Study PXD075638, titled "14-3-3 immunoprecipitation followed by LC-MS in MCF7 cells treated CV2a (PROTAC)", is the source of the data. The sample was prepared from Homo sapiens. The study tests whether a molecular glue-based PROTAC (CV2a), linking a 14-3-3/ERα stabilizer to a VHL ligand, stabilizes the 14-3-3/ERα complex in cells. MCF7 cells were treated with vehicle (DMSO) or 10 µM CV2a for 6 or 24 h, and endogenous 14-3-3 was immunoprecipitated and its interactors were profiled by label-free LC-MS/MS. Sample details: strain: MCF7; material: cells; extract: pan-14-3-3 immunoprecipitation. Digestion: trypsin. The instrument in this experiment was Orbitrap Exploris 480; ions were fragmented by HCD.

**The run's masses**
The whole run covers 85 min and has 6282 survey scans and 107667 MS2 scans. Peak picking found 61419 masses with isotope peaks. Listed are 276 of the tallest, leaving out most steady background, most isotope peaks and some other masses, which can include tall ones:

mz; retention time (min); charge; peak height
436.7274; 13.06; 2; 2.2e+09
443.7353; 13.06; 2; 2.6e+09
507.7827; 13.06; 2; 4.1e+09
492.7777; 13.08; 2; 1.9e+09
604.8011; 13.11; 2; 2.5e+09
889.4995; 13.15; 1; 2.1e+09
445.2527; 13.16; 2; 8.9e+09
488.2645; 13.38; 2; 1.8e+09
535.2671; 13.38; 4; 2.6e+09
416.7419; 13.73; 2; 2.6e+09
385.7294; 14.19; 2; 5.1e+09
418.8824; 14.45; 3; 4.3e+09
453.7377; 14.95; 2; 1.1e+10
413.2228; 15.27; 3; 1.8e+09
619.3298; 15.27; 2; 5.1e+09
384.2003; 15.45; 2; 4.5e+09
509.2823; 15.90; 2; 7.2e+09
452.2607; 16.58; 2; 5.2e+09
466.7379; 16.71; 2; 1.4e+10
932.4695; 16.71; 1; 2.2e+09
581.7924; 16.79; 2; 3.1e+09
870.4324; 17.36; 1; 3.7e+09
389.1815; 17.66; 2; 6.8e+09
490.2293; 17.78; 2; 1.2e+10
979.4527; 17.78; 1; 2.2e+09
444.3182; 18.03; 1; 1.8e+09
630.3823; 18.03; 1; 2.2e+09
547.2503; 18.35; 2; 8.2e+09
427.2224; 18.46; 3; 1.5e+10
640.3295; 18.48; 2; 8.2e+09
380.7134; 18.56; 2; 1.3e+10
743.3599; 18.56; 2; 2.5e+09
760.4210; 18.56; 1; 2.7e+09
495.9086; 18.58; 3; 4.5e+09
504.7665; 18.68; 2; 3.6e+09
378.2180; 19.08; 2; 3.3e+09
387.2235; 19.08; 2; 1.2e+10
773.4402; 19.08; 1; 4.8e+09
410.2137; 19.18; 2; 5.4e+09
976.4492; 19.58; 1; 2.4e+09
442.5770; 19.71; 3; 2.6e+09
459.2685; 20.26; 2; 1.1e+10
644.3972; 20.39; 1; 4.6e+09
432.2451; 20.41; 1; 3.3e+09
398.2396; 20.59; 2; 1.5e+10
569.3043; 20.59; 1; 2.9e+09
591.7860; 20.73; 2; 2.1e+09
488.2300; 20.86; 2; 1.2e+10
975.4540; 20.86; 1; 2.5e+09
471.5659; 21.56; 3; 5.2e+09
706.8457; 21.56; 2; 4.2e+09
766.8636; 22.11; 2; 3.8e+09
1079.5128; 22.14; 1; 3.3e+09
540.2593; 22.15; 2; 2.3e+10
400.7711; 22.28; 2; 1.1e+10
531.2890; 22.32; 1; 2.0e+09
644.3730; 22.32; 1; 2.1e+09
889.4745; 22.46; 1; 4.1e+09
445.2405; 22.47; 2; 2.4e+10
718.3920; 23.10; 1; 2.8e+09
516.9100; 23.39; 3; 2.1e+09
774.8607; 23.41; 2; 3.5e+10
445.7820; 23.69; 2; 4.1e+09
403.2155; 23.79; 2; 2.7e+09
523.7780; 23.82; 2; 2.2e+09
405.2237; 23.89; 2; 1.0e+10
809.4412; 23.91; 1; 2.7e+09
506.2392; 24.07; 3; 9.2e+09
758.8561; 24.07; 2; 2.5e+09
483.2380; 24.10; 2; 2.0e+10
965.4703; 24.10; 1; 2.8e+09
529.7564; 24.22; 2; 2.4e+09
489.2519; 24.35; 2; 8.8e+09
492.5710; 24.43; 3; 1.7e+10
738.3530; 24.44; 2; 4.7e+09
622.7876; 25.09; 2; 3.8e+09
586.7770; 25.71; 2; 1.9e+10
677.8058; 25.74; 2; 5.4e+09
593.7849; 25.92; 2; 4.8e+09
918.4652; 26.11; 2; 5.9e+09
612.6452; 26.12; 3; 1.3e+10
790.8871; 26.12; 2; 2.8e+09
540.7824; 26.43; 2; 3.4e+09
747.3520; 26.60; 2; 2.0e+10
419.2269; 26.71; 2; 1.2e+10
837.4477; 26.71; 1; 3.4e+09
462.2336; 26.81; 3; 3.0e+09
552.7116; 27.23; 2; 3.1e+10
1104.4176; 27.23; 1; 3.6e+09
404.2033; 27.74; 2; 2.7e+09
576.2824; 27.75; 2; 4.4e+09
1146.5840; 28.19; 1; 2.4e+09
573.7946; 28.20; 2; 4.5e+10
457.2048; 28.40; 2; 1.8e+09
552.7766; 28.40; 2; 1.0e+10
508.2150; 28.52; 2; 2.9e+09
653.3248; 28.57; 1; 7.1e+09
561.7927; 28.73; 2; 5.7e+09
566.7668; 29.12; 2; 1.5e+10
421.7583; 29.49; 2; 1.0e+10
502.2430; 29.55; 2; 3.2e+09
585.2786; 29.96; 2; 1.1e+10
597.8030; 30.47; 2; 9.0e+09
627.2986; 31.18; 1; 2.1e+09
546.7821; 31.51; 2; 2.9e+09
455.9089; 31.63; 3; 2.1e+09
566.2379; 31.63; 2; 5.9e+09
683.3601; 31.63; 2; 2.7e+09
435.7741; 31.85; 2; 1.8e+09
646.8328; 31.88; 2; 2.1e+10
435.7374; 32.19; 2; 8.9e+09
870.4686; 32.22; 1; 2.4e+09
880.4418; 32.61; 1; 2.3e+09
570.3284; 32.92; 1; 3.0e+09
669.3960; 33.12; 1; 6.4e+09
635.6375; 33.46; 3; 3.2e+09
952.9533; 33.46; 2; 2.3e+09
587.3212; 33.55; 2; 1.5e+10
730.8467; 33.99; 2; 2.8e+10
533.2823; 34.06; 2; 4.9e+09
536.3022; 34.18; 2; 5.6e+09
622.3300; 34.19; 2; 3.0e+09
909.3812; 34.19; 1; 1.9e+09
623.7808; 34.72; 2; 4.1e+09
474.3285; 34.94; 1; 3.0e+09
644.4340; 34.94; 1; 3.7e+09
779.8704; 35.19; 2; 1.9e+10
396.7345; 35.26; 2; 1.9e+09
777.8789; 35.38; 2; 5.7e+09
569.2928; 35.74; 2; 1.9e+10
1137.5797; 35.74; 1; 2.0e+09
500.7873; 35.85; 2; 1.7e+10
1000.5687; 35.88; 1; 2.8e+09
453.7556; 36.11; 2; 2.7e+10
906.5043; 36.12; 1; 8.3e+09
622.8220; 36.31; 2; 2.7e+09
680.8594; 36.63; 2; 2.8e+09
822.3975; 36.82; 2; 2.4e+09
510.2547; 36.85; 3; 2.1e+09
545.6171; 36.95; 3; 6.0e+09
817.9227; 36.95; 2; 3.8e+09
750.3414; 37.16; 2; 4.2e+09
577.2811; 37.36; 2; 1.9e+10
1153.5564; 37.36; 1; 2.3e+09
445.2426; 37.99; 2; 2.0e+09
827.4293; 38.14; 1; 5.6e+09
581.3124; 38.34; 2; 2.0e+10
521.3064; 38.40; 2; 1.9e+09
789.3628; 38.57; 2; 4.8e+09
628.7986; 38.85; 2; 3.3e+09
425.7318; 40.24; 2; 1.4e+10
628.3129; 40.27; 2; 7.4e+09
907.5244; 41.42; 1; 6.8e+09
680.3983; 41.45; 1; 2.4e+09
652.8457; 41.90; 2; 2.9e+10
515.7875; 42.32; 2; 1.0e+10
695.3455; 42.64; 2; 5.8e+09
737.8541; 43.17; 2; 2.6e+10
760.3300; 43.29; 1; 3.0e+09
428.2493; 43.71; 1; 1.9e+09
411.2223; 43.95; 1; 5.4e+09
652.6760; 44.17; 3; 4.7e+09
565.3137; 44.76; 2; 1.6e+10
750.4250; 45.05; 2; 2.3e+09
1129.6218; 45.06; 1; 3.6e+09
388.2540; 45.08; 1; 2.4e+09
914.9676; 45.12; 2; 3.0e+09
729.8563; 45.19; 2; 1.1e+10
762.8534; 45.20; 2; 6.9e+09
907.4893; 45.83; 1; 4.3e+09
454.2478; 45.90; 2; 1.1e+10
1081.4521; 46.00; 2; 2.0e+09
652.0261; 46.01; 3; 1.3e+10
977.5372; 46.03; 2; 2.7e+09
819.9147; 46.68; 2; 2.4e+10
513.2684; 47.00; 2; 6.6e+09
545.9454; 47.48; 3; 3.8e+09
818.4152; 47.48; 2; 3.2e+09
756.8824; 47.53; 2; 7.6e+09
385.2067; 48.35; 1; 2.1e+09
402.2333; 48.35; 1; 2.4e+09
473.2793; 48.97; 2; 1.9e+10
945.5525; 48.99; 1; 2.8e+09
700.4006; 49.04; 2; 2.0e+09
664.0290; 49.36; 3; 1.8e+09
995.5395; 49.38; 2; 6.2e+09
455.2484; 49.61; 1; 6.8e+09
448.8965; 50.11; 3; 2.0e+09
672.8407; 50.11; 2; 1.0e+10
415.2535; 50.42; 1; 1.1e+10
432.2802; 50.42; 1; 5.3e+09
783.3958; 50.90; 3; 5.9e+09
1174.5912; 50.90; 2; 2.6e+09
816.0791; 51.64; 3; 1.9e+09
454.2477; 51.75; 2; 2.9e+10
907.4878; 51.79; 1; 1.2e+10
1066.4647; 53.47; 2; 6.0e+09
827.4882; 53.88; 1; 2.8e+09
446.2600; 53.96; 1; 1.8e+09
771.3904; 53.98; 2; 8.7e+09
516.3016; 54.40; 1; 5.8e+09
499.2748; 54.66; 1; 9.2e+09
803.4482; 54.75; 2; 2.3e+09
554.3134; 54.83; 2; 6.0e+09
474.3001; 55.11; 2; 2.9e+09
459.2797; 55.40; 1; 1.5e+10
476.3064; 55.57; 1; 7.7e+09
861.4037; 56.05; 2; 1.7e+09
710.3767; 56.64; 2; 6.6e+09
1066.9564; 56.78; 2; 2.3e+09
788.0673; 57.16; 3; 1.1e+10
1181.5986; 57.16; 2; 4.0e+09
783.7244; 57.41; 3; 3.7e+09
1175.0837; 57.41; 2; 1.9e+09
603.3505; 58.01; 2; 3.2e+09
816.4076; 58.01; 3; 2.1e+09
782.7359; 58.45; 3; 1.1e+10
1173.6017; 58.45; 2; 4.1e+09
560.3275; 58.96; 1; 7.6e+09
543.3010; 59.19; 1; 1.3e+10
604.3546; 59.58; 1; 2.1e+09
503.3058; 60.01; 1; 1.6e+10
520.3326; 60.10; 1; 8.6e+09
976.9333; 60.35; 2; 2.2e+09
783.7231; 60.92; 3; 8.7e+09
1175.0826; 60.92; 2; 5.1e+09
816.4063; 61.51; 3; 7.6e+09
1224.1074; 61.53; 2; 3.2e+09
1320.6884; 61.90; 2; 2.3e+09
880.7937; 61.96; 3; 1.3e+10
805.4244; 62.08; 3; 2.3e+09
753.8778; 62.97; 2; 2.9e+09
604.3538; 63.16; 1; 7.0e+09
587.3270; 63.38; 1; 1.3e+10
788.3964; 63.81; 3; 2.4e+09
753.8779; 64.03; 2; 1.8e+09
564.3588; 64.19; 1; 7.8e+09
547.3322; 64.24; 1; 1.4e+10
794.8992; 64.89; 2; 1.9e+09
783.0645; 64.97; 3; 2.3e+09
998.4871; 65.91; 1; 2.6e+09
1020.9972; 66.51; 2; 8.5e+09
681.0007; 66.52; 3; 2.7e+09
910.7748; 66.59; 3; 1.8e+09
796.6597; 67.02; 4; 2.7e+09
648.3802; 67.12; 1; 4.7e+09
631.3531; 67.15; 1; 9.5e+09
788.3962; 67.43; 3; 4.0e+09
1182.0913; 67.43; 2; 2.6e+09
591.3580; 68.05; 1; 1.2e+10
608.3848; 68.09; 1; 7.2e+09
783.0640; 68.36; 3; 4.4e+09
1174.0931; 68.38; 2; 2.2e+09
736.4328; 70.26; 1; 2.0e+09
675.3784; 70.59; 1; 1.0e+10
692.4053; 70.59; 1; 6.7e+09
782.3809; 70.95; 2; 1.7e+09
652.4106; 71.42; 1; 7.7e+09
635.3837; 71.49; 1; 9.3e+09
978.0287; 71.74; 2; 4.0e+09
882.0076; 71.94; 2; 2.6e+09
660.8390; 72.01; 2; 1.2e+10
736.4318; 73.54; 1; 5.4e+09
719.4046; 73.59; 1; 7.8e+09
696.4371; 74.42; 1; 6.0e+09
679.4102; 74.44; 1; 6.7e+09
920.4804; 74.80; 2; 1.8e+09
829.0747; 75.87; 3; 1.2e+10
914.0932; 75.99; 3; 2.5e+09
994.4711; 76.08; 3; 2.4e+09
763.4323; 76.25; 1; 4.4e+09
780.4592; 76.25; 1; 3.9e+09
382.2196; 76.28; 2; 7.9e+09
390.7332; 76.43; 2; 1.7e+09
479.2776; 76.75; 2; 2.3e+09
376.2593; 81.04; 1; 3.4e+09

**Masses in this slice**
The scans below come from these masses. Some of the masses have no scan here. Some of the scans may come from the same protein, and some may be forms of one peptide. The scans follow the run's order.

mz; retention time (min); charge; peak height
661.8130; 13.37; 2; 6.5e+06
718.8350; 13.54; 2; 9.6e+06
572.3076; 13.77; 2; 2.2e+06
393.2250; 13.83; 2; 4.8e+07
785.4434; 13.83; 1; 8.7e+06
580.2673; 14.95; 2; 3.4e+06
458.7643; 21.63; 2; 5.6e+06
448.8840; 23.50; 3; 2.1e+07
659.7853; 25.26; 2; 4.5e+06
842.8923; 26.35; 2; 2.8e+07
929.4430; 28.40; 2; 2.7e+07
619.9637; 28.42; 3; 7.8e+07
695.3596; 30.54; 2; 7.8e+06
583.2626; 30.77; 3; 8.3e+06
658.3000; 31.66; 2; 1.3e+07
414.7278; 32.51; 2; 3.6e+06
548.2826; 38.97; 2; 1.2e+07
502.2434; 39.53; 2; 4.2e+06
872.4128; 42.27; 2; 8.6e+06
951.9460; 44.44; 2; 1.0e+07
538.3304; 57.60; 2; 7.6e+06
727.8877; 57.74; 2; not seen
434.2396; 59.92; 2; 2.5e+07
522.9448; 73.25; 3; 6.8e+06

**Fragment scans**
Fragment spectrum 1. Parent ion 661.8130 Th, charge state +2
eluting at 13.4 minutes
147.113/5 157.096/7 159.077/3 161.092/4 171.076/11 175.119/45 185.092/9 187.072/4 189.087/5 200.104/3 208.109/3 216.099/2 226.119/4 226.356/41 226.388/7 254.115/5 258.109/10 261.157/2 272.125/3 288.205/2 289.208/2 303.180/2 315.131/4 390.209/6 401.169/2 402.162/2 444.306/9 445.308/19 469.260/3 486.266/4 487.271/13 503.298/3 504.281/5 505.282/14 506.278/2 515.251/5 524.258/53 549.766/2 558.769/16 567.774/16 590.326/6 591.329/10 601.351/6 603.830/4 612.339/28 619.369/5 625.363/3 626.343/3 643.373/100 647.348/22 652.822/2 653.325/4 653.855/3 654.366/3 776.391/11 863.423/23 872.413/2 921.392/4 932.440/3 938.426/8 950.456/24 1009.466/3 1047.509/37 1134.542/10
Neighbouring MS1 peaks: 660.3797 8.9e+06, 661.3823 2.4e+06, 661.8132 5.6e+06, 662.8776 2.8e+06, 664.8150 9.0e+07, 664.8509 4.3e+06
Match: TSSPSSEGSLSQR (near certain)
Identified fragments: 157.096 -> internal-SP-CO, 159.077 -> internal-EG-CO, 161.092 -> a2+, 171.076 -> b2-H2O+, 175.119 -> y1+, 185.092 -> internal-SP, 187.072 -> internal-EG, 189.087 -> b2+, 216.099 -> internal-SQ, 254.115 -> internal-SSP-H2O, 258.109 -> b3-H2O+, 272.125 -> internal-SSP, 303.180 -> y2+, 390.209 -> y3+, 401.169 -> internal-PSSE, 486.266 -> y4-NH3+, 503.298 -> y4+, 515.251 -> y10-H2O++, 524.258 -> y10++, 558.769 -> y11-H2O++, 567.774 -> y11++, 590.326 -> y5+, 647.348 -> y6+, 776.391 -> y7+, 863.423 -> y8+, 932.440 -> y9-H2O+, 950.456 -> y9+, 1047.509 -> y10+, 1134.542 -> y11+

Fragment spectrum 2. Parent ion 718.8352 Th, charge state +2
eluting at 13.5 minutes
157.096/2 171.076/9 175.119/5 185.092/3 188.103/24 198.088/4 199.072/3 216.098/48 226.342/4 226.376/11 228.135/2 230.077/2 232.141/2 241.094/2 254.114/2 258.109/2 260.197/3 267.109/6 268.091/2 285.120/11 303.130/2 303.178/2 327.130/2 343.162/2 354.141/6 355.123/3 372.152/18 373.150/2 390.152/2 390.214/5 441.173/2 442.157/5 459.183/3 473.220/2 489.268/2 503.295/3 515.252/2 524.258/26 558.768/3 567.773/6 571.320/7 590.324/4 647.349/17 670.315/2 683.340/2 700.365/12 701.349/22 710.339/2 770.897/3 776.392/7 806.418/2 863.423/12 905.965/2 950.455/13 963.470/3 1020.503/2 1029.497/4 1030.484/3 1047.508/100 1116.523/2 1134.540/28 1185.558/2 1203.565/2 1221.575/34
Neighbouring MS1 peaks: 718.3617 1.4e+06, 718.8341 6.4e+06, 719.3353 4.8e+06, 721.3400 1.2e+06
Compared with scan 1, the neutral mass is about 114.04 Da heavier. Recurring here: that scan's y6+, y7+, y8+, y9+, y10+, y10++, y11+ and y11++. Shifted by that mass: scan 1's b2+ to 303.130 (b3+ here).
Match: NTSSPSSEGSLSQR (near certain)
Identified fragments: 157.096 -> internal-SP-CO, 175.119 -> y1+, 185.092 -> internal-SP, 188.103 -> a2+, 198.088 -> b2-H2O+, 199.072 -> b2-NH3+, 216.098 -> b2+, 285.120 -> b3-H2O+, 303.130 -> b3+, 303.178 -> y2+, 372.152 -> b4-H2O+, 390.214 -> y3+, 503.295 -> y4+, 515.252 -> y10-H2O++, 524.258 -> y10++, 558.768 -> y11-H2O++, 567.773 -> y11++, 590.324 -> y5+, 647.349 -> y6+, 776.392 -> y7+, 863.423 -> y8+, 950.455 -> y9+, 1029.497 -> y10-H2O+, 1030.484 -> y10-NH3+, 1047.508 -> y10+, 1116.523 -> y11-H2O+, 1134.540 -> y11+, 1203.565 -> y12-H2O+, 1221.575 -> y12+

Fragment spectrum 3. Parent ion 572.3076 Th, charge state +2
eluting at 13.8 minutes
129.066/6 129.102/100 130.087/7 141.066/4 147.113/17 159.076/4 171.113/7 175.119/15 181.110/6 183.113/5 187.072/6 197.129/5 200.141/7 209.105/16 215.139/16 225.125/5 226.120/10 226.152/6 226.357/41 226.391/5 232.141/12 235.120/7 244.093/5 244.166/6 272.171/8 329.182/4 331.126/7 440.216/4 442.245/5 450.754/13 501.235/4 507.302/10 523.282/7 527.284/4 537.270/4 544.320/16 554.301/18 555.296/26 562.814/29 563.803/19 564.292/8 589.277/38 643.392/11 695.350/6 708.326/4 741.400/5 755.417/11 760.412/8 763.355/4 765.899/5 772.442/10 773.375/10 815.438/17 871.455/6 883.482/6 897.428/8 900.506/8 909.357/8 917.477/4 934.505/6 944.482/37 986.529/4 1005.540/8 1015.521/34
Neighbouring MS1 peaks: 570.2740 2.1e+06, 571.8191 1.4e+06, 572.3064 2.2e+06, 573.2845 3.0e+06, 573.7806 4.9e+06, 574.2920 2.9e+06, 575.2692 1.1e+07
Match: KAEGDVAALNR (near certain)
Identified fragments: 175.119 -> y1+, 183.113 -> b2-NH3+, 200.141 -> b2+, 329.182 -> b3+, 501.235 -> b5+, 544.320 -> y5+, 563.803 -> precursor-NH3++, 643.392 -> y6+, 741.400 -> y7-NH3+, 815.438 -> y8+, 944.482 -> y9+, 1015.521 -> y10+

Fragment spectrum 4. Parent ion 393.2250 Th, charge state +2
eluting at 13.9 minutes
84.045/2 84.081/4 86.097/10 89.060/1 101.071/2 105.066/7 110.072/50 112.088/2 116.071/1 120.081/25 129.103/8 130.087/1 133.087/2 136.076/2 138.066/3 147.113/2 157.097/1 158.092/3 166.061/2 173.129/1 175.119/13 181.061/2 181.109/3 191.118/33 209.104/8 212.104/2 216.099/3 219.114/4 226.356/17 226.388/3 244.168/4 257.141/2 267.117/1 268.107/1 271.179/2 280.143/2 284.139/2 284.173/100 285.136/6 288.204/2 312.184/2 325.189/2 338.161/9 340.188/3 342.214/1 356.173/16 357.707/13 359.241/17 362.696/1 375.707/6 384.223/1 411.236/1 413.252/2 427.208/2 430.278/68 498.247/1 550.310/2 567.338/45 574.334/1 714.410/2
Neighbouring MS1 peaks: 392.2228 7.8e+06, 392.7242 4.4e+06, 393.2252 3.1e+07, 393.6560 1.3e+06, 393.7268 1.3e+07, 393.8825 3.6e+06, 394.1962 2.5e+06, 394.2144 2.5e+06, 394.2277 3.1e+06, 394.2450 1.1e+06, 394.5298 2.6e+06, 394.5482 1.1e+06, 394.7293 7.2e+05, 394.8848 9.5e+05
Match: AFHAALR (near certain)
Identified fragments: 86.097 -> Imm-L/I, 110.072 -> Imm-H, 112.088 -> Imm-R-NH3, 120.081 -> Imm-F, 158.092 -> y1-NH3+, 175.119 -> y1+, 181.109 -> internal-HA-CO, 191.118 -> a2+, 209.104 -> internal-HA, 219.114 -> b2+, 257.141 -> internal-FH-CO, 271.179 -> y2-NH3+, 280.143 -> internal-HAA, 284.173 -> y5++, 285.136 -> internal-FH, 288.204 -> y2+, 338.161 -> b3-H2O+, 342.214 -> y3-NH3+, 356.173 -> b3+, 357.707 -> y6++, 359.241 -> y3+, 384.223 -> precursor-H2O++, 413.252 -> y4-NH3+, 427.208 -> b4+, 430.278 -> y4+, 498.247 -> b5+, 550.310 -> y5-NH3+, 567.338 -> y5+, 714.410 -> y6+

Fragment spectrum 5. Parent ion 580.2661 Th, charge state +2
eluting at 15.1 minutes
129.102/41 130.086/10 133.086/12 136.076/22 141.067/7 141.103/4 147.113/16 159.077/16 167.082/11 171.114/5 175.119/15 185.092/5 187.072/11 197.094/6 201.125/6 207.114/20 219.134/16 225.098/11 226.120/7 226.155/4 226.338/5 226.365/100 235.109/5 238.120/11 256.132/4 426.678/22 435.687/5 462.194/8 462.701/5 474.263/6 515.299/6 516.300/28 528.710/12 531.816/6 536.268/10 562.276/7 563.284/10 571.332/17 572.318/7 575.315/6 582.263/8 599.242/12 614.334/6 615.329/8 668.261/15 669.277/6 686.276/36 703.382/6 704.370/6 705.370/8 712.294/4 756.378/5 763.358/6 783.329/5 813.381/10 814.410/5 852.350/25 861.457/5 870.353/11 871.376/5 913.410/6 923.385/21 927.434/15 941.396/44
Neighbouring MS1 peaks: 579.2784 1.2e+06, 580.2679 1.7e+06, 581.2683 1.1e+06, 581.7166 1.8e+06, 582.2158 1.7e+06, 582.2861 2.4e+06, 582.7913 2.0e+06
Match: SHSESASPSALS (near certain)
Identified fragments: 201.125 -> y2-H2O+, 219.134 -> y2+, 225.098 -> b2+, 238.120 -> internal-ASP-H2O, 256.132 -> internal-ASP, 426.678 -> b9-H2O++, 435.687 -> b9++, 462.194 -> b10-H2O++, 599.242 -> b6+, 668.261 -> b7-H2O+, 686.276 -> b7+, 783.329 -> b8+, 852.350 -> b9-H2O+, 870.353 -> b9+, 923.385 -> b10-H2O+, 941.396 -> b10+

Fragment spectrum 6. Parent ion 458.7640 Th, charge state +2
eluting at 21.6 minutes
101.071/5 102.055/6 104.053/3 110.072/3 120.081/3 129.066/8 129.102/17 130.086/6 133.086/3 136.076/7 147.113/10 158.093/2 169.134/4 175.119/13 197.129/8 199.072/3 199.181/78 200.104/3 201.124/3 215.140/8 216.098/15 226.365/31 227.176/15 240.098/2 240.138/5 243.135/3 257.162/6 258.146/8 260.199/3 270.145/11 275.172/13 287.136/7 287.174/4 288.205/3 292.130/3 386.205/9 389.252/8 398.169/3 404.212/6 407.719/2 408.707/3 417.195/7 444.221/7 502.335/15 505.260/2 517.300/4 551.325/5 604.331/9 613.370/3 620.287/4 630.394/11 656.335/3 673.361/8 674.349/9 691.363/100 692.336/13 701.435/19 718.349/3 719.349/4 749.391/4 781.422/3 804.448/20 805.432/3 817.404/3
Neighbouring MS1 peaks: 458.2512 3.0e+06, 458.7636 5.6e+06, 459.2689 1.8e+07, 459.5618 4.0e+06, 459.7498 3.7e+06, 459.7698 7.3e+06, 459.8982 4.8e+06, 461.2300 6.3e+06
Match: TNAQLTIR (near certain)
Identified fragments: 101.071 -> Imm-Q, 158.093 -> y1-NH3+, 175.119 -> y1+, 199.072 -> b2-NH3+, 216.098 -> b2+, 287.136 -> b3+, 288.205 -> y2+, 389.252 -> y3+, 398.169 -> b4-NH3+, 502.335 -> y4+, 613.370 -> y5-NH3+, 630.394 -> y5+, 701.435 -> y6+
Apparently also in the isolation window: IISSIEQK [z=2] - 147.113 -> y1+, 227.176 -> b2+, 275.172 -> y2+, 404.212 -> y3+, 517.300 -> y4+, 604.331 -> y5+, 691.363 -> y6+, 804.448 -> y7+

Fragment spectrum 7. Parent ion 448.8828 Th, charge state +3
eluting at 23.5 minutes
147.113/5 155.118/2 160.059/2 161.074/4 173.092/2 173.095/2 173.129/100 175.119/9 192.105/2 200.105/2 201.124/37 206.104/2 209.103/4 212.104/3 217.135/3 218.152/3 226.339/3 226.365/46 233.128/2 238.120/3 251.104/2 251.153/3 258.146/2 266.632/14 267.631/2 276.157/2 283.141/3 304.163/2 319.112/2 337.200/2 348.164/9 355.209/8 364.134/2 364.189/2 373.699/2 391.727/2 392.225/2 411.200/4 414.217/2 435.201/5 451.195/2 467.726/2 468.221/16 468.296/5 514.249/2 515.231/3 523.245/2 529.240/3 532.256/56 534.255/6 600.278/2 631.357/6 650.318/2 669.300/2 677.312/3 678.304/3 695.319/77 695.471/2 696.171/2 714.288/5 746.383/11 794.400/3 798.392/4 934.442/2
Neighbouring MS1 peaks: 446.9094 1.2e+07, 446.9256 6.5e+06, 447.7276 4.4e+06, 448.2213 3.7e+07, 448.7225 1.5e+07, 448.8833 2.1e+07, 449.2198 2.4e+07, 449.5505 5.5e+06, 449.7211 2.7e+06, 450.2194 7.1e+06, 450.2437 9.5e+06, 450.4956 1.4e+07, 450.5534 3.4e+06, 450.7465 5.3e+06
Match: QT(-h2o)AQGMDYLHAK (very likely)
Identified fragments: 147.113 -> y1+, 201.124 -> y2-NH3+, 212.104 -> b2+, 218.152 -> y2+, 283.141 -> b3+, 337.200 -> y3-H2O+, 355.209 -> y3+, 373.699 -> y6++, 411.200 -> b4+, 414.217 -> internal-YLH, 451.195 -> b5-NH3+, 467.726 -> y8++, 468.221 -> b5+, 468.296 -> y4+, 523.245 -> y9-NH3++, 529.240 -> internal-DYLH, 600.278 -> y11-NH3++, 631.357 -> y5+, 714.288 -> b7+, 746.383 -> y6+, 934.442 -> y8+

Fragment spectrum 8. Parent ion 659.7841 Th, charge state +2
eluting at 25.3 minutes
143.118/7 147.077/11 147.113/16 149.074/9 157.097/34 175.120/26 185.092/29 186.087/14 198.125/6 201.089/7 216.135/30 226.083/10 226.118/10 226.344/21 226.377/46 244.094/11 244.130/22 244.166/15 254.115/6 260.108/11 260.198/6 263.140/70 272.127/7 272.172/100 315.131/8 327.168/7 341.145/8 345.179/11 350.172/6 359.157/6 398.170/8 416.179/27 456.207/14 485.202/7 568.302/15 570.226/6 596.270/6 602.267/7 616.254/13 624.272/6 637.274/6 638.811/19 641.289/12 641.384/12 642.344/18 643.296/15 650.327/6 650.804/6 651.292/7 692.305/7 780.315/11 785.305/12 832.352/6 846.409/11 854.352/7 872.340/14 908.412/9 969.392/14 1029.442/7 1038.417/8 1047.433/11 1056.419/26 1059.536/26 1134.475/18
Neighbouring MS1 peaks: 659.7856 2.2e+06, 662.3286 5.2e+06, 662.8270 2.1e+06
Match: SPSSQETHDSPF (near certain)
Identified fragments: 157.097 -> a2+, 185.092 -> b2+, 244.130 -> a3+, 254.115 -> b3-H2O+, 263.140 -> y2+, 272.127 -> b3+, 341.145 -> b4-H2O+, 350.172 -> y3+, 359.157 -> b4+, 485.202 -> b9++, 602.267 -> y5+, 616.254 -> b6+, 832.352 -> y7+, 854.352 -> b8+, 969.392 -> b9+, 1029.442 -> y9-H2O+, 1038.417 -> b10-H2O+, 1047.433 -> y9+, 1056.419 -> b10+, 1134.475 -> y10+

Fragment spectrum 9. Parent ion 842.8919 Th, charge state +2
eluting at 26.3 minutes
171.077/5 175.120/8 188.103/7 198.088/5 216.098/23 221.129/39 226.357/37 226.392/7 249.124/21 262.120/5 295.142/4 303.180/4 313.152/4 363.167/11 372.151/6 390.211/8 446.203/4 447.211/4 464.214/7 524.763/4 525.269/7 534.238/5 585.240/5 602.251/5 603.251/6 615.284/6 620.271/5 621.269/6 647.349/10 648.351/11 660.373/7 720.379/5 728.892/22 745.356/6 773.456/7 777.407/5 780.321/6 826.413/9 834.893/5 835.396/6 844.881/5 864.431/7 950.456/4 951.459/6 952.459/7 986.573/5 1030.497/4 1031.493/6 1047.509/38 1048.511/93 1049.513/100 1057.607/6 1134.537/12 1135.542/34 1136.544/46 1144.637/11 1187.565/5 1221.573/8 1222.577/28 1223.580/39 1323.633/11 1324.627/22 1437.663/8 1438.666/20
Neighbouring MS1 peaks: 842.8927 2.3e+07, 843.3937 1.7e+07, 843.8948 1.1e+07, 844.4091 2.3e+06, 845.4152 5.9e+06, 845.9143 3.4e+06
Against scan 2, this peptide measures about 248.11 Da heavier. Shared peaks include scan 2's y1+, y2+, y3+, y6+, y9+, y10+, y11+ and y12+. Shifted by that mass: that scan's b2+ to 464.214 (b4+ here).
Match: TFNTSSPSSEGSLSQR (near certain)
Identified fragments: 175.120 -> y1+, 221.129 -> a2+, 249.124 -> b2+, 303.180 -> y2+, 363.167 -> b3+, 390.211 -> y3+, 446.203 -> b4-H2O+, 464.214 -> b4+, 620.271 -> b6-H2O+, 647.349 -> y6+, 950.456 -> y9+, 1047.509 -> y10+, 1134.537 -> y11+, 1221.573 -> y12+

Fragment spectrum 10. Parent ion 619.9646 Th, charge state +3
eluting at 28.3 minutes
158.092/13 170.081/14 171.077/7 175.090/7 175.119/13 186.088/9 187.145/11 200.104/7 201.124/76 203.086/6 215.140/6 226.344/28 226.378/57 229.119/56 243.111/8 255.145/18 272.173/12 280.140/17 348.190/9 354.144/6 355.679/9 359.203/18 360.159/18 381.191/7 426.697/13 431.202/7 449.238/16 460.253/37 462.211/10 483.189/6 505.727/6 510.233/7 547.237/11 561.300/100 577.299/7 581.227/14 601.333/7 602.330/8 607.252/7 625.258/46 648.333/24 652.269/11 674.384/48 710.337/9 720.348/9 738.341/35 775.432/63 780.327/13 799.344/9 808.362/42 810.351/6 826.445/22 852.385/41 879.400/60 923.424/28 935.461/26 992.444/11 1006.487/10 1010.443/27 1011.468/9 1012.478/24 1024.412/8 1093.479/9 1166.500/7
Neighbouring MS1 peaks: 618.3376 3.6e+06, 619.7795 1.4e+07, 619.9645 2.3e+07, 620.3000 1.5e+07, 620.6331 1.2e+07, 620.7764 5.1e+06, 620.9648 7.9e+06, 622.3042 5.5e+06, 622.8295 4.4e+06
Match: AAHTEDINAC(cam)TLTTSPR (near certain)
Identified fragments: 158.092 -> y1-NH3+, 175.119 -> y1+, 186.088 -> internal-NA, 187.145 -> internal-TL-CO, 201.124 -> internal-DI-CO, 215.140 -> internal-TL, 229.119 -> internal-DI, 255.145 -> y2-NH3+, 272.173 -> y2+, 280.140 -> b3+, 359.203 -> y3+, 381.191 -> b4+, 426.697 -> b8++, 460.253 -> y4+, 462.211 -> b9++, 510.233 -> b5+, 561.300 -> y5+, 607.252 -> b6-H2O+, 625.258 -> b6+, 674.384 -> y6+, 738.341 -> b7+, 775.432 -> y7+, 852.385 -> b8+, 923.424 -> b9+, 935.461 -> y8+, 1166.500 -> b11-H2O+

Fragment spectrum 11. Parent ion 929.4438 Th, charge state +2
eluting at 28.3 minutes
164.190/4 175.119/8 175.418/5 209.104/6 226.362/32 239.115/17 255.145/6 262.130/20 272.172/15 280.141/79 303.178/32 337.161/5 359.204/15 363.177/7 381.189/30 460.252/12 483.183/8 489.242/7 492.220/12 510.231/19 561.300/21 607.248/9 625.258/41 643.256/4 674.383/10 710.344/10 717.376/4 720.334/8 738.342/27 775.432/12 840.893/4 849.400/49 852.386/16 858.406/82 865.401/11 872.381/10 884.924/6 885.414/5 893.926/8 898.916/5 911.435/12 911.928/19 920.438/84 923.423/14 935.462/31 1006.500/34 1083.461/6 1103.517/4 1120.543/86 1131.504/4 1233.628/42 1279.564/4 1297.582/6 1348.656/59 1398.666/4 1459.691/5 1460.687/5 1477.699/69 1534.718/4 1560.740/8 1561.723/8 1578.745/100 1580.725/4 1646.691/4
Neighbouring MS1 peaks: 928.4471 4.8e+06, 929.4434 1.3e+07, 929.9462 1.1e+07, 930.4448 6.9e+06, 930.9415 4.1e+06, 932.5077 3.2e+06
Same neutral mass as scan 10, in a different charge state and at about the same time. The peaks in common include scan 10's y1+, y2+, y3+, y4+, y5+, y6+, y7+ and y8+.
Match: AAHTEDINAC(cam)TLTTSPR (near certain)
Identified fragments: 175.119 -> y1+, 209.104 -> internal-AH, 239.115 -> internal-HT, 255.145 -> y2-NH3+, 262.130 -> b3-H2O+, 272.172 -> y2+, 280.141 -> b3+, 359.204 -> y3+, 363.177 -> b4-H2O+, 381.189 -> b4+, 460.252 -> y4+, 483.183 -> internal-HTED, 492.220 -> b5-H2O+, 510.231 -> b5+, 561.300 -> y5+, 607.248 -> b6-H2O+, 625.258 -> b6+, 674.383 -> y6+, 710.344 -> a7+, 720.334 -> b7-H2O+, 738.342 -> b7+, 775.432 -> y7+, 849.400 -> y15-H2O++, 852.386 -> b8+, 858.406 -> y15++, 884.924 -> y16-H2O++, 885.414 -> y16-NH3++, 893.926 -> y16++, 920.438 -> precursor-H2O++, 923.423 -> b9+, 935.462 -> y8+, 1006.500 -> y9+, 1083.461 -> b10+, 1103.517 -> y10-NH3+, 1120.543 -> y10+, 1233.628 -> y11+, 1279.564 -> b12-H2O+, 1297.582 -> b12+, 1348.656 -> y12+, 1459.691 -> y13-H2O+, 1460.687 -> y13-H2O+ isotope, 1477.699 -> y13+, 1560.740 -> y14-H2O+, 1561.723 -> y14-NH3+, 1578.745 -> y14+

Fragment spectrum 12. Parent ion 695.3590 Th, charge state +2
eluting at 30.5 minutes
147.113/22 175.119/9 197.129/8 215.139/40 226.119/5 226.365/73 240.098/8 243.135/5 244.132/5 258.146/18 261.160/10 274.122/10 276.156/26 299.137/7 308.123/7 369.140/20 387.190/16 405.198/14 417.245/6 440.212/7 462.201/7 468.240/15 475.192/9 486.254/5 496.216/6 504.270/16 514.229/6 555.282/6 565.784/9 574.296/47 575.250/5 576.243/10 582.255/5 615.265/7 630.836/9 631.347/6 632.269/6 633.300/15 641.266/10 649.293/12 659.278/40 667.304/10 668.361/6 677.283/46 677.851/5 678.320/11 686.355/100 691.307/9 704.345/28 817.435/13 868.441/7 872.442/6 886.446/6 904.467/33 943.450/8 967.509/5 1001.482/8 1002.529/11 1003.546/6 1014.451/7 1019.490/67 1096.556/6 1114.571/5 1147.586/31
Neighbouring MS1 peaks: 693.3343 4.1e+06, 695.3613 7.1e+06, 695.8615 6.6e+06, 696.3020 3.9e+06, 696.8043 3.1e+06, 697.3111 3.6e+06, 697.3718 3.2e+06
Match: LEKTID(cam)DLEEK (likely); LEKTIDD(cam)LEEK (long shot)
Identified fragments for the leading candidate: 147.113 -> y1+, 215.139 -> a2+, 243.135 -> b2+, 258.146 -> y2-H2O+, 276.156 -> y2+, 387.190 -> y3-H2O+, 405.198 -> y3+, 565.784 -> y9-NH3++, 574.296 -> y9++, 686.355 -> precursor-H2O++, 872.442 -> b7+, 967.509 -> b8-H2O+, 1001.482 -> y8-H2O+, 1019.490 -> y8+, 1096.556 -> b9-H2O+, 1114.571 -> b9+, 1147.586 -> y9+

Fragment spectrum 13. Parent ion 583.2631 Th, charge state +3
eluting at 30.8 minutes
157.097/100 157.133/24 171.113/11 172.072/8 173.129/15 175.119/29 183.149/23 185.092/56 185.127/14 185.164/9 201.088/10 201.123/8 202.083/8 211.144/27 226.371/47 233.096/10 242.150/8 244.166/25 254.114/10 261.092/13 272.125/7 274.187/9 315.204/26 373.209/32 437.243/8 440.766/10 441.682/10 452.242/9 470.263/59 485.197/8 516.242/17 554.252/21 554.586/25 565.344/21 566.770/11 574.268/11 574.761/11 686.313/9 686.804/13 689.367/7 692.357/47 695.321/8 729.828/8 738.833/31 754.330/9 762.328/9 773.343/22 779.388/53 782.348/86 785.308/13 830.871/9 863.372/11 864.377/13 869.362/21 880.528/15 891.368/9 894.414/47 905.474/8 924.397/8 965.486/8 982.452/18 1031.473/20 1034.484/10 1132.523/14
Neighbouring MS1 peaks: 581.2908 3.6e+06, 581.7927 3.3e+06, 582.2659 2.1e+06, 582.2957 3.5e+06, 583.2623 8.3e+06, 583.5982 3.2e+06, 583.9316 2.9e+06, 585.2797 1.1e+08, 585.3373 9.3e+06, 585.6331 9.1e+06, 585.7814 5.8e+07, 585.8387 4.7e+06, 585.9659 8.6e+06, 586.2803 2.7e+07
Compared with scan 8, this peptide measures about 429.21 Da heavier. Shared peaks include scan 8's b2+, b3+ and b9++. Moved by the same mass: scan 8's y2+ to 692.357 (y5+ here), y3+ to 779.388 (y6+ here), y5+ to 1031.473 (y8+ here).
Match: SPSSQETHDSPFC(cam)LR (near certain)
Identified fragments: 157.097 -> a2+, 175.119 -> y1+, 185.092 -> b2+, 254.114 -> b3-H2O+, 272.125 -> b3+, 485.197 -> b9++, 516.242 -> y8++, 554.252 -> y14+++, 554.586 -> y14+++ isotope, 566.770 -> y9++, 686.313 -> y11-H2O++, 686.804 -> y11-NH3++, 692.357 -> y5+, 695.321 -> y11++, 729.828 -> y12-H2O++, 738.833 -> y12++, 773.343 -> y13-H2O++, 779.388 -> y6+, 782.348 -> y13++, 830.871 -> y14++, 894.414 -> y7+, 1031.473 -> y8+, 1132.523 -> y9+

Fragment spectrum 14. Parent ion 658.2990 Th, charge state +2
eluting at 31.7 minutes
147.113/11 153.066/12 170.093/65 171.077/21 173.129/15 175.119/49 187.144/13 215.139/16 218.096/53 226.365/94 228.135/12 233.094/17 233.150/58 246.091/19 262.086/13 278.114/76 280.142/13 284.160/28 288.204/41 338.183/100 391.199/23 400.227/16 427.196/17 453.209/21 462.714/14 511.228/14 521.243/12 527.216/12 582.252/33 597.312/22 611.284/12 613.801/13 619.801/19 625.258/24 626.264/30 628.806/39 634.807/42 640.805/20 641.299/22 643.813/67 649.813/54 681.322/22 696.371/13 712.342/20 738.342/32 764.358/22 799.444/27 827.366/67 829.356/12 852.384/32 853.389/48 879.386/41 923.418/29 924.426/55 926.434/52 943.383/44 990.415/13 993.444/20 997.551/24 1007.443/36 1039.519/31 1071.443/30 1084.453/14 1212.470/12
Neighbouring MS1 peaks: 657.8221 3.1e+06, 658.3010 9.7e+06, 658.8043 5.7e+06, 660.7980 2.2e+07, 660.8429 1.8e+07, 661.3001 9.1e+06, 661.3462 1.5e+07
Relative to scan 10, the neutral mass is about 542.29 Da lighter. Shared peaks include that scan's b3+, b6+, b7+, b8+ and b9+. Shifted by that mass: that scan's y7+ to 233.150 (y2+ here).
Match: AAHTEDINAC(cam)TL (very likely)
Identified fragments: 215.139 -> y2-H2O+, 233.150 -> y2+, 280.142 -> b3+, 453.209 -> b9-H2O++, 625.258 -> b6+, 738.342 -> b7+, 852.384 -> b8+, 923.418 -> b9+

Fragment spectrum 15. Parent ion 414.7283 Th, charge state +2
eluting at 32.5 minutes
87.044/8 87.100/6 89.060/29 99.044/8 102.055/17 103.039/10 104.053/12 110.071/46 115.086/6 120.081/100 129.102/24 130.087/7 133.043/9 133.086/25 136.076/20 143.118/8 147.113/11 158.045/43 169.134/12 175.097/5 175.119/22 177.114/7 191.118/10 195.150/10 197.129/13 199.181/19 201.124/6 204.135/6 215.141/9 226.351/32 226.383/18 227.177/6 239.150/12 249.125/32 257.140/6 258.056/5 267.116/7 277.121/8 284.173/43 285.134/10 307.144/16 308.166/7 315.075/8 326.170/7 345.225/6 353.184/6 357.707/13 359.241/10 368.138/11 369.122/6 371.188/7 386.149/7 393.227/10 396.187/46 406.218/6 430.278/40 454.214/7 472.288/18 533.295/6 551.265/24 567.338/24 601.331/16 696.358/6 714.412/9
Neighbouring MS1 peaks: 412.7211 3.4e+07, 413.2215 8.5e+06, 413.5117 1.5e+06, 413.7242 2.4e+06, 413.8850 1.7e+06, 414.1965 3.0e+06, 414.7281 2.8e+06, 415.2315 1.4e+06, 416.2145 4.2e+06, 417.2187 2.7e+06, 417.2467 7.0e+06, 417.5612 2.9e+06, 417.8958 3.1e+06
Against scan 4, the neutral mass is about 43.01 Da heavier. Shared peaks include scan 4's y1+, y3+, y4+, y5+, y5++, y6+ and y6++.
Match: (carb)-AFHAALR (very likely)
Identified fragments: 110.071 -> Imm-H, 120.081 -> Imm-F, 175.119 -> y1+, 284.173 -> y5++, 357.707 -> y6++, 359.241 -> y3+, 393.227 -> internal-HAAL, 406.218 -> precursor-NH3++, 430.278 -> y4+, 567.338 -> y5+, 714.412 -> y6+

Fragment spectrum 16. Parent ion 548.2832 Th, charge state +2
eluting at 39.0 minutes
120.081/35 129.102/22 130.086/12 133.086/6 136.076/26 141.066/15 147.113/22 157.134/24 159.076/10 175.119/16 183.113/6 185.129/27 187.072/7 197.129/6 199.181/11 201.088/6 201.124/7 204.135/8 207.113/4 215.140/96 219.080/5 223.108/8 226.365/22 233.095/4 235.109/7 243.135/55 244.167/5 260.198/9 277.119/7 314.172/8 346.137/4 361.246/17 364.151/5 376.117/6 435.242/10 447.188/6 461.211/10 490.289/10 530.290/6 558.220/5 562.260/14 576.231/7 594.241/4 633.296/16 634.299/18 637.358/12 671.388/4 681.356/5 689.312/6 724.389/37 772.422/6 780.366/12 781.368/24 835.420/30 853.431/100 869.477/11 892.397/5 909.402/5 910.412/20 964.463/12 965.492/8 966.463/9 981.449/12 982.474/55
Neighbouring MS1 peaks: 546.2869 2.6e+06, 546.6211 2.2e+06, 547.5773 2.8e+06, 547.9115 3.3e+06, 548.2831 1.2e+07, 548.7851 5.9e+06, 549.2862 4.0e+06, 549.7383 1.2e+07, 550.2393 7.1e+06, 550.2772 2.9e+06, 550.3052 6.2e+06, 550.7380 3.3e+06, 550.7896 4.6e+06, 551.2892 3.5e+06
Match: LEESFETLK (near certain)
Identified fragments: 120.081 -> Imm-F, 129.102 -> y1-H2O+, 130.086 -> y1-NH3+, 147.113 -> y1+, 207.113 -> internal-SF-CO, 215.140 -> a2+, 235.109 -> internal-SF, 243.135 -> b2+, 260.198 -> y2+, 277.119 -> internal-FE, 361.246 -> y3+, 364.151 -> internal-ESF, 490.289 -> y4+, 637.358 -> y5+, 724.389 -> y6+, 835.420 -> y7-H2O+, 853.431 -> y7+, 964.463 -> y8-H2O+, 982.474 -> y8+

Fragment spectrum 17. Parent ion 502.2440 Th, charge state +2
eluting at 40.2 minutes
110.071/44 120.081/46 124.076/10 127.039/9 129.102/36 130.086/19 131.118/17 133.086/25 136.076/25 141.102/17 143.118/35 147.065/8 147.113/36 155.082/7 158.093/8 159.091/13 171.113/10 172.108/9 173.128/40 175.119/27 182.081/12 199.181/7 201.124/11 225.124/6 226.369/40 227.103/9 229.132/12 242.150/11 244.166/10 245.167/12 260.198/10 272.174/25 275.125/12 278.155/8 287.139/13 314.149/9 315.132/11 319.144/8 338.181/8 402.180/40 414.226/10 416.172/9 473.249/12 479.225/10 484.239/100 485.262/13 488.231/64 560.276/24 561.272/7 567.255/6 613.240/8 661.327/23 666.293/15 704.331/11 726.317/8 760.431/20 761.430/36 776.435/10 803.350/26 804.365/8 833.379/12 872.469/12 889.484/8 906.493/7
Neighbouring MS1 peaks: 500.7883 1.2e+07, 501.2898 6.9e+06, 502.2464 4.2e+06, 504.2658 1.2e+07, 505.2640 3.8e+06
Match: SLHDC(cam)LMK (very likely)
Identified fragments: 110.071 -> Imm-H, 129.102 -> y1-H2O+, 130.086 -> y1-NH3+, 147.113 -> y1+, 173.128 -> a2+, 201.124 -> b2+, 278.155 -> y2+, 338.181 -> b3+, 402.180 -> y6++, 613.240 -> b5+, 666.293 -> y5+, 726.317 -> b6+, 803.350 -> y6+

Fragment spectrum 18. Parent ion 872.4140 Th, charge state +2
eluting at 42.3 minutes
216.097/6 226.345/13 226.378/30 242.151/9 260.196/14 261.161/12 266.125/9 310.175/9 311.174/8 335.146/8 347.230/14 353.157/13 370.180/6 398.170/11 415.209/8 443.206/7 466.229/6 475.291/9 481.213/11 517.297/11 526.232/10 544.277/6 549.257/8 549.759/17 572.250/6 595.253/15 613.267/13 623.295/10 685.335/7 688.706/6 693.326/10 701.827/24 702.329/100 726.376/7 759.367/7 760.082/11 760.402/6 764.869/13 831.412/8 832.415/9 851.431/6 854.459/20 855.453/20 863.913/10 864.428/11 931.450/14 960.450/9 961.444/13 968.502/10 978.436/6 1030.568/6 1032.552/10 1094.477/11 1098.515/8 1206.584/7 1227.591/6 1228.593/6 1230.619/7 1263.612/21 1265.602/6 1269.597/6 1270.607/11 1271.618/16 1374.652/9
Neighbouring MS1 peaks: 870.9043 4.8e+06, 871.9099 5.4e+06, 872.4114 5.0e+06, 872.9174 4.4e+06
Match: SQHQGPDDIYLDDLK (very likely)
Identified fragments: 216.097 -> b2+, 260.196 -> y2+, 335.146 -> b3-H2O+, 353.157 -> b3+, 481.213 -> b4+, 623.295 -> y11-H2O++, 764.869 -> y13++, 863.913 -> precursor-NH3++, 978.436 -> b9+, 1206.584 -> y10+, 1263.612 -> y11+, 1374.652 -> y12-NH3+

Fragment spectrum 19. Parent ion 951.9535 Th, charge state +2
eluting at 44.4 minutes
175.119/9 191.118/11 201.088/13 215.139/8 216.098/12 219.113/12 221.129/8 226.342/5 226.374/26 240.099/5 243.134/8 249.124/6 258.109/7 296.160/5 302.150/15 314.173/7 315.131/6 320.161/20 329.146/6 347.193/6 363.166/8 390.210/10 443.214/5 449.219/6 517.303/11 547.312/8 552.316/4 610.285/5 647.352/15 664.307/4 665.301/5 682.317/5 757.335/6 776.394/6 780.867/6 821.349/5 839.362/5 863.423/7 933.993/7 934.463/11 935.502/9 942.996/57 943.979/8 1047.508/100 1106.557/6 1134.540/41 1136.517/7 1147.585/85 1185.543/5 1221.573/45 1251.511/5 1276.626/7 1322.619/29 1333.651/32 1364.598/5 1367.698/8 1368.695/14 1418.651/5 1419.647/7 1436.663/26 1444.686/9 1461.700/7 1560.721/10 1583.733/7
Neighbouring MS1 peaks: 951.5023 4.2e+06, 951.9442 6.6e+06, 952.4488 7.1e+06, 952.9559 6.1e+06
Compared with scan 9, this peptide measures about 218.12 Da heavier. Recurring here: that scan's y1+, y3+, y6+, y10+, y11+ and y12+.
Match: AFTFNTSSPSSEGSLSQR (very likely)
Identified fragments: 175.119 -> y1+, 191.118 -> a2+, 216.098 -> internal-NT, 219.113 -> b2+, 221.129 -> internal-FT-CO, 249.124 -> internal-FT, 302.150 -> b3-H2O+, 320.161 -> b3+, 363.166 -> internal-TFN, 390.210 -> y3+, 449.219 -> b4-H2O+, 647.352 -> y6+, 664.307 -> b6-H2O+, 665.301 -> b6-NH3+, 682.317 -> b6+, 776.394 -> y7+, 839.362 -> b8-NH3+, 863.423 -> y8+, 1047.508 -> y10+, 1134.540 -> y11+, 1221.573 -> y12+, 1322.619 -> y13+, 1418.651 -> y14-H2O+, 1419.647 -> y14-NH3+, 1436.663 -> y14+, 1583.733 -> y15+

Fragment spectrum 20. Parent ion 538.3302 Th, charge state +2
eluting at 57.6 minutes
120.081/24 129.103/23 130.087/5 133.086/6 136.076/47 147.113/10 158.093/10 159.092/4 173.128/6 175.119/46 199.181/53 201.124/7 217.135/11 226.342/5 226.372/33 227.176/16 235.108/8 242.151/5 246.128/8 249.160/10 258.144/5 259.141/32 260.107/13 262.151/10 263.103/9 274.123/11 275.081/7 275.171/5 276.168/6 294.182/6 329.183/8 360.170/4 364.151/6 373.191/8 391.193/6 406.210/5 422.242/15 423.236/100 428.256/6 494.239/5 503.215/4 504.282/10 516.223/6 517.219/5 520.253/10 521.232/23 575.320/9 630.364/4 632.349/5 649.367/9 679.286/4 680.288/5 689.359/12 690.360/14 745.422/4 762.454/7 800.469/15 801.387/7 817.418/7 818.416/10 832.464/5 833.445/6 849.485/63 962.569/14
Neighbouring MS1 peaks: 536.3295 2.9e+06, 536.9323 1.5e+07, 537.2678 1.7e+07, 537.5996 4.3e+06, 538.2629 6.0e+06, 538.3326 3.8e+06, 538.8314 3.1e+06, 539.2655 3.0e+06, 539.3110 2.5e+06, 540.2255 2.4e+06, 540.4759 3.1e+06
Match: ILSLQVFQK (near certain)
Identified fragments: 120.081 -> Imm-F, 129.103 -> y1-H2O+, 130.087 -> y1-NH3+, 147.113 -> y1+, 199.181 -> a2+, 227.176 -> b2+, 258.144 -> y2-NH3+, 275.171 -> y2+, 329.183 -> internal-SLQ, 422.242 -> y3+, 504.282 -> y4-NH3+, 632.349 -> y5-NH3+, 649.367 -> y5+, 745.422 -> y6-NH3+, 762.454 -> y6+, 832.464 -> y7-NH3+, 849.485 -> y7+, 962.569 -> y8+

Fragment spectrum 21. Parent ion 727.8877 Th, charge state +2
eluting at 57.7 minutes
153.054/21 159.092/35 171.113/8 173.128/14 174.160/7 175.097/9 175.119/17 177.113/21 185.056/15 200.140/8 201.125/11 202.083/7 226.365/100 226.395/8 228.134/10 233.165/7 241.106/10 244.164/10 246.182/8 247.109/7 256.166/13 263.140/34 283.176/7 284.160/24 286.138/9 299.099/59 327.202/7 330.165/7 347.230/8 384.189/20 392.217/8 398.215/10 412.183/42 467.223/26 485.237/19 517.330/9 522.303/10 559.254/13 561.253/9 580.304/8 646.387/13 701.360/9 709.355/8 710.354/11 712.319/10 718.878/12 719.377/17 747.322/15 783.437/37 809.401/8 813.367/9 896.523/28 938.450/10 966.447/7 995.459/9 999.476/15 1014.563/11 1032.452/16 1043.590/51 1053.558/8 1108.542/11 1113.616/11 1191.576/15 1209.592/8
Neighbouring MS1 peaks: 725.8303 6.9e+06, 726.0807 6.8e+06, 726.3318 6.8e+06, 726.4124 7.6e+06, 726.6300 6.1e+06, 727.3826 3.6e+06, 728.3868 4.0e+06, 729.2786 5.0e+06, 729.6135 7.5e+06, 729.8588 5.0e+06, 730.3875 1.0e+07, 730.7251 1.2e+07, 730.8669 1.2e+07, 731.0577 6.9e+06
Match: SNN(-nh3)IFLHEGLTVK (toss-up); SN(-nh3)NIFLHEGLTVK (long shot)
Identified fragments for the leading candidate: 185.056 -> b2-NH3+, 202.083 -> b2+, 246.182 -> y2+, 299.099 -> b3+, 347.230 -> y3+, 384.189 -> a4+, 392.217 -> y7++, 412.183 -> b4+, 517.330 -> y5+, 522.303 -> y9++, 559.254 -> b5+, 718.878 -> precursor-H2O++, 719.377 -> precursor-NH3++, 783.437 -> y7+, 809.401 -> b7+, 896.523 -> y8+, 938.450 -> b8+, 995.459 -> b9+, 1043.590 -> y9+, 1108.542 -> b10+, 1191.576 -> b11-H2O+, 1209.592 -> b11+

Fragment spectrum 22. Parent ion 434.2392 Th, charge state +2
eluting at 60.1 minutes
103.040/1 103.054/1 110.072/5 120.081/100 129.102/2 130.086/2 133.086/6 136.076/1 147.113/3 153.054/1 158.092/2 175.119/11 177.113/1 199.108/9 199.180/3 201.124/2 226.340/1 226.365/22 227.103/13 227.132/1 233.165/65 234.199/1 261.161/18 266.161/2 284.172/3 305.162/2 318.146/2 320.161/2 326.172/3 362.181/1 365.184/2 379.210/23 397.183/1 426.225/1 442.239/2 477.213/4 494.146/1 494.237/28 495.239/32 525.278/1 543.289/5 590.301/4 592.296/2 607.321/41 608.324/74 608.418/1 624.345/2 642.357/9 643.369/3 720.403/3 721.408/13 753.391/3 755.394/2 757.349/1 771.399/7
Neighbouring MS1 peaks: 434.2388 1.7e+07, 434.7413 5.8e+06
Match: FLLN(deam)GFR (near certain)
Identified fragments: 120.081 -> Imm-F, 158.092 -> y1-NH3+, 175.119 -> y1+, 233.165 -> a2+, 261.161 -> b2+, 305.162 -> y2-NH3+, 362.181 -> y3-NH3+, 379.210 -> y3+, 477.213 -> y4-NH3+, 494.237 -> y4+, 590.301 -> y5-NH3+, 607.321 -> y5+, 720.403 -> y6+

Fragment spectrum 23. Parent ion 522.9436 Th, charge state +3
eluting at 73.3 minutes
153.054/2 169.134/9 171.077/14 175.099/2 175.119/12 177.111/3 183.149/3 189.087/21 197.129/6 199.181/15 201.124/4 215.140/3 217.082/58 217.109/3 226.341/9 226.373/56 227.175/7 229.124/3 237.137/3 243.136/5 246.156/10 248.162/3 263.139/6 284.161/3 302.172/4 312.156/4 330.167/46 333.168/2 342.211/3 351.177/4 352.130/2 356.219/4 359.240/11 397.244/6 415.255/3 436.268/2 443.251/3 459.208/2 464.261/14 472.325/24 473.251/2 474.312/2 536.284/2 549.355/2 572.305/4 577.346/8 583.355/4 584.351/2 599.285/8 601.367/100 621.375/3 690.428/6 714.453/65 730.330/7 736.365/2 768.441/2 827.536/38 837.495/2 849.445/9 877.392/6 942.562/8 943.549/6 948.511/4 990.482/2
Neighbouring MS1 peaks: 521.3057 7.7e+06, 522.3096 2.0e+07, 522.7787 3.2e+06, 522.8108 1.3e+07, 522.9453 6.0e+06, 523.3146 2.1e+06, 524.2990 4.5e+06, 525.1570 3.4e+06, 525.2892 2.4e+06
Match: HVNILLFMGYMTK (very likely)
Identified fragments: 237.137 -> b2+, 248.162 -> y2+, 333.168 -> b3-H2O+, 351.177 -> b3+, 436.268 -> a4+, 464.261 -> b4+, 577.346 -> b5+, 599.285 -> y5+, 690.428 -> b6+, 730.330 -> y6+, 837.495 -> b7+, 877.392 -> y7+, 990.482 -> y8+
Apparently also in the isolation window: TDLIELLAR [z=2] - 175.119 -> y1+, 217.082 -> b2+, 246.156 -> y2+, 330.167 -> b3+, 359.240 -> y3+, 443.251 -> b4+, 472.325 -> y4+, 601.367 -> y5+, 714.453 -> y6+, 827.536 -> y7+, 942.562 -> y8+

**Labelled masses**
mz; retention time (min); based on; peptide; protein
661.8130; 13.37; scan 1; TSSPSSEGSLSQR; RAF1
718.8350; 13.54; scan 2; NTSSPSSEGSLSQR; RAF1
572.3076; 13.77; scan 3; KAEGDVAALNR; TPM4
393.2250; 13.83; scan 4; AFHAALR; ARPC5L
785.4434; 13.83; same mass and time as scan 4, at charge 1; AFHAALR; ARPC5L
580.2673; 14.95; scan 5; SHSESASPSALS; RAF1
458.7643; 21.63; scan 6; TNAQLTIR; UVRAG
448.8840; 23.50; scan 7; QT(-h2o)AQGMDYLHAK; RAF1 (or a close relative)
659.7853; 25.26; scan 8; SPSSQETHDSPF; DEPTOR
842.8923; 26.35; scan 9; TFNTSSPSSEGSLSQR; RAF1
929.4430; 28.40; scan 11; AAHTEDINAC(cam)TLTTSPR; RAF1
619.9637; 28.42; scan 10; AAHTEDINAC(cam)TLTTSPR; RAF1
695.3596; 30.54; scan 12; LEKTID(cam)DLEEK (uncertain); TPM4, if the peptide is right
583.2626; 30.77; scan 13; SPSSQETHDSPFC(cam)LR; DEPTOR
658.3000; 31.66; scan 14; AAHTEDINAC(cam)TL; RAF1
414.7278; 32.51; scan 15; (carb)-AFHAALR; ARPC5L
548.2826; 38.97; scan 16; LEESFETLK; TMCC1
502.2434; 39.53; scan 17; SLHDC(cam)LMK; RAF1
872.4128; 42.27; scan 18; SQHQGPDDIYLDDLK; LPIN2
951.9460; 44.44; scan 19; AFTFNTSSPSSEGSLSQR; RAF1
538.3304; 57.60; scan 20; ILSLQVFQK; LPIN2
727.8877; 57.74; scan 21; SNN(-nh3)IFLHEGLTVK (uncertain); RAF1 (or a close relative), if the peptide is right
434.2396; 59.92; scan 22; FLLN(deam)GFR; RAF1
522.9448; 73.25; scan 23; HVNILLFMGYMTK; RAF1

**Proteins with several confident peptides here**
- Scans 1, 2, 5, 7, 9, 10, 11, 14, 17, 19, 22 and 23: 11 peptides of RAF proto-oncogene serine/threonine-protein kinase (RAF1, P04049). These scans cover residues 77-84, 158-164, 237-254, 283-294, 402-414, 451-462 and 628-644 of its 648 residues. 1 of the peptides could also come from a close relative. Scan 21 may belong here too.
- Scans 8 and 13: 2 peptides of DEP domain-containing mTOR-interacting protein (DEPTOR, Q8TB45). These scans cover residues 235-249 of its 409 residues.
- Scans 18 and 20: 2 peptides of Phosphatidate phosphatase LPIN2 (LPIN2, Q92539). These scans cover residues 395-409 and 528-536 of its 896 residues.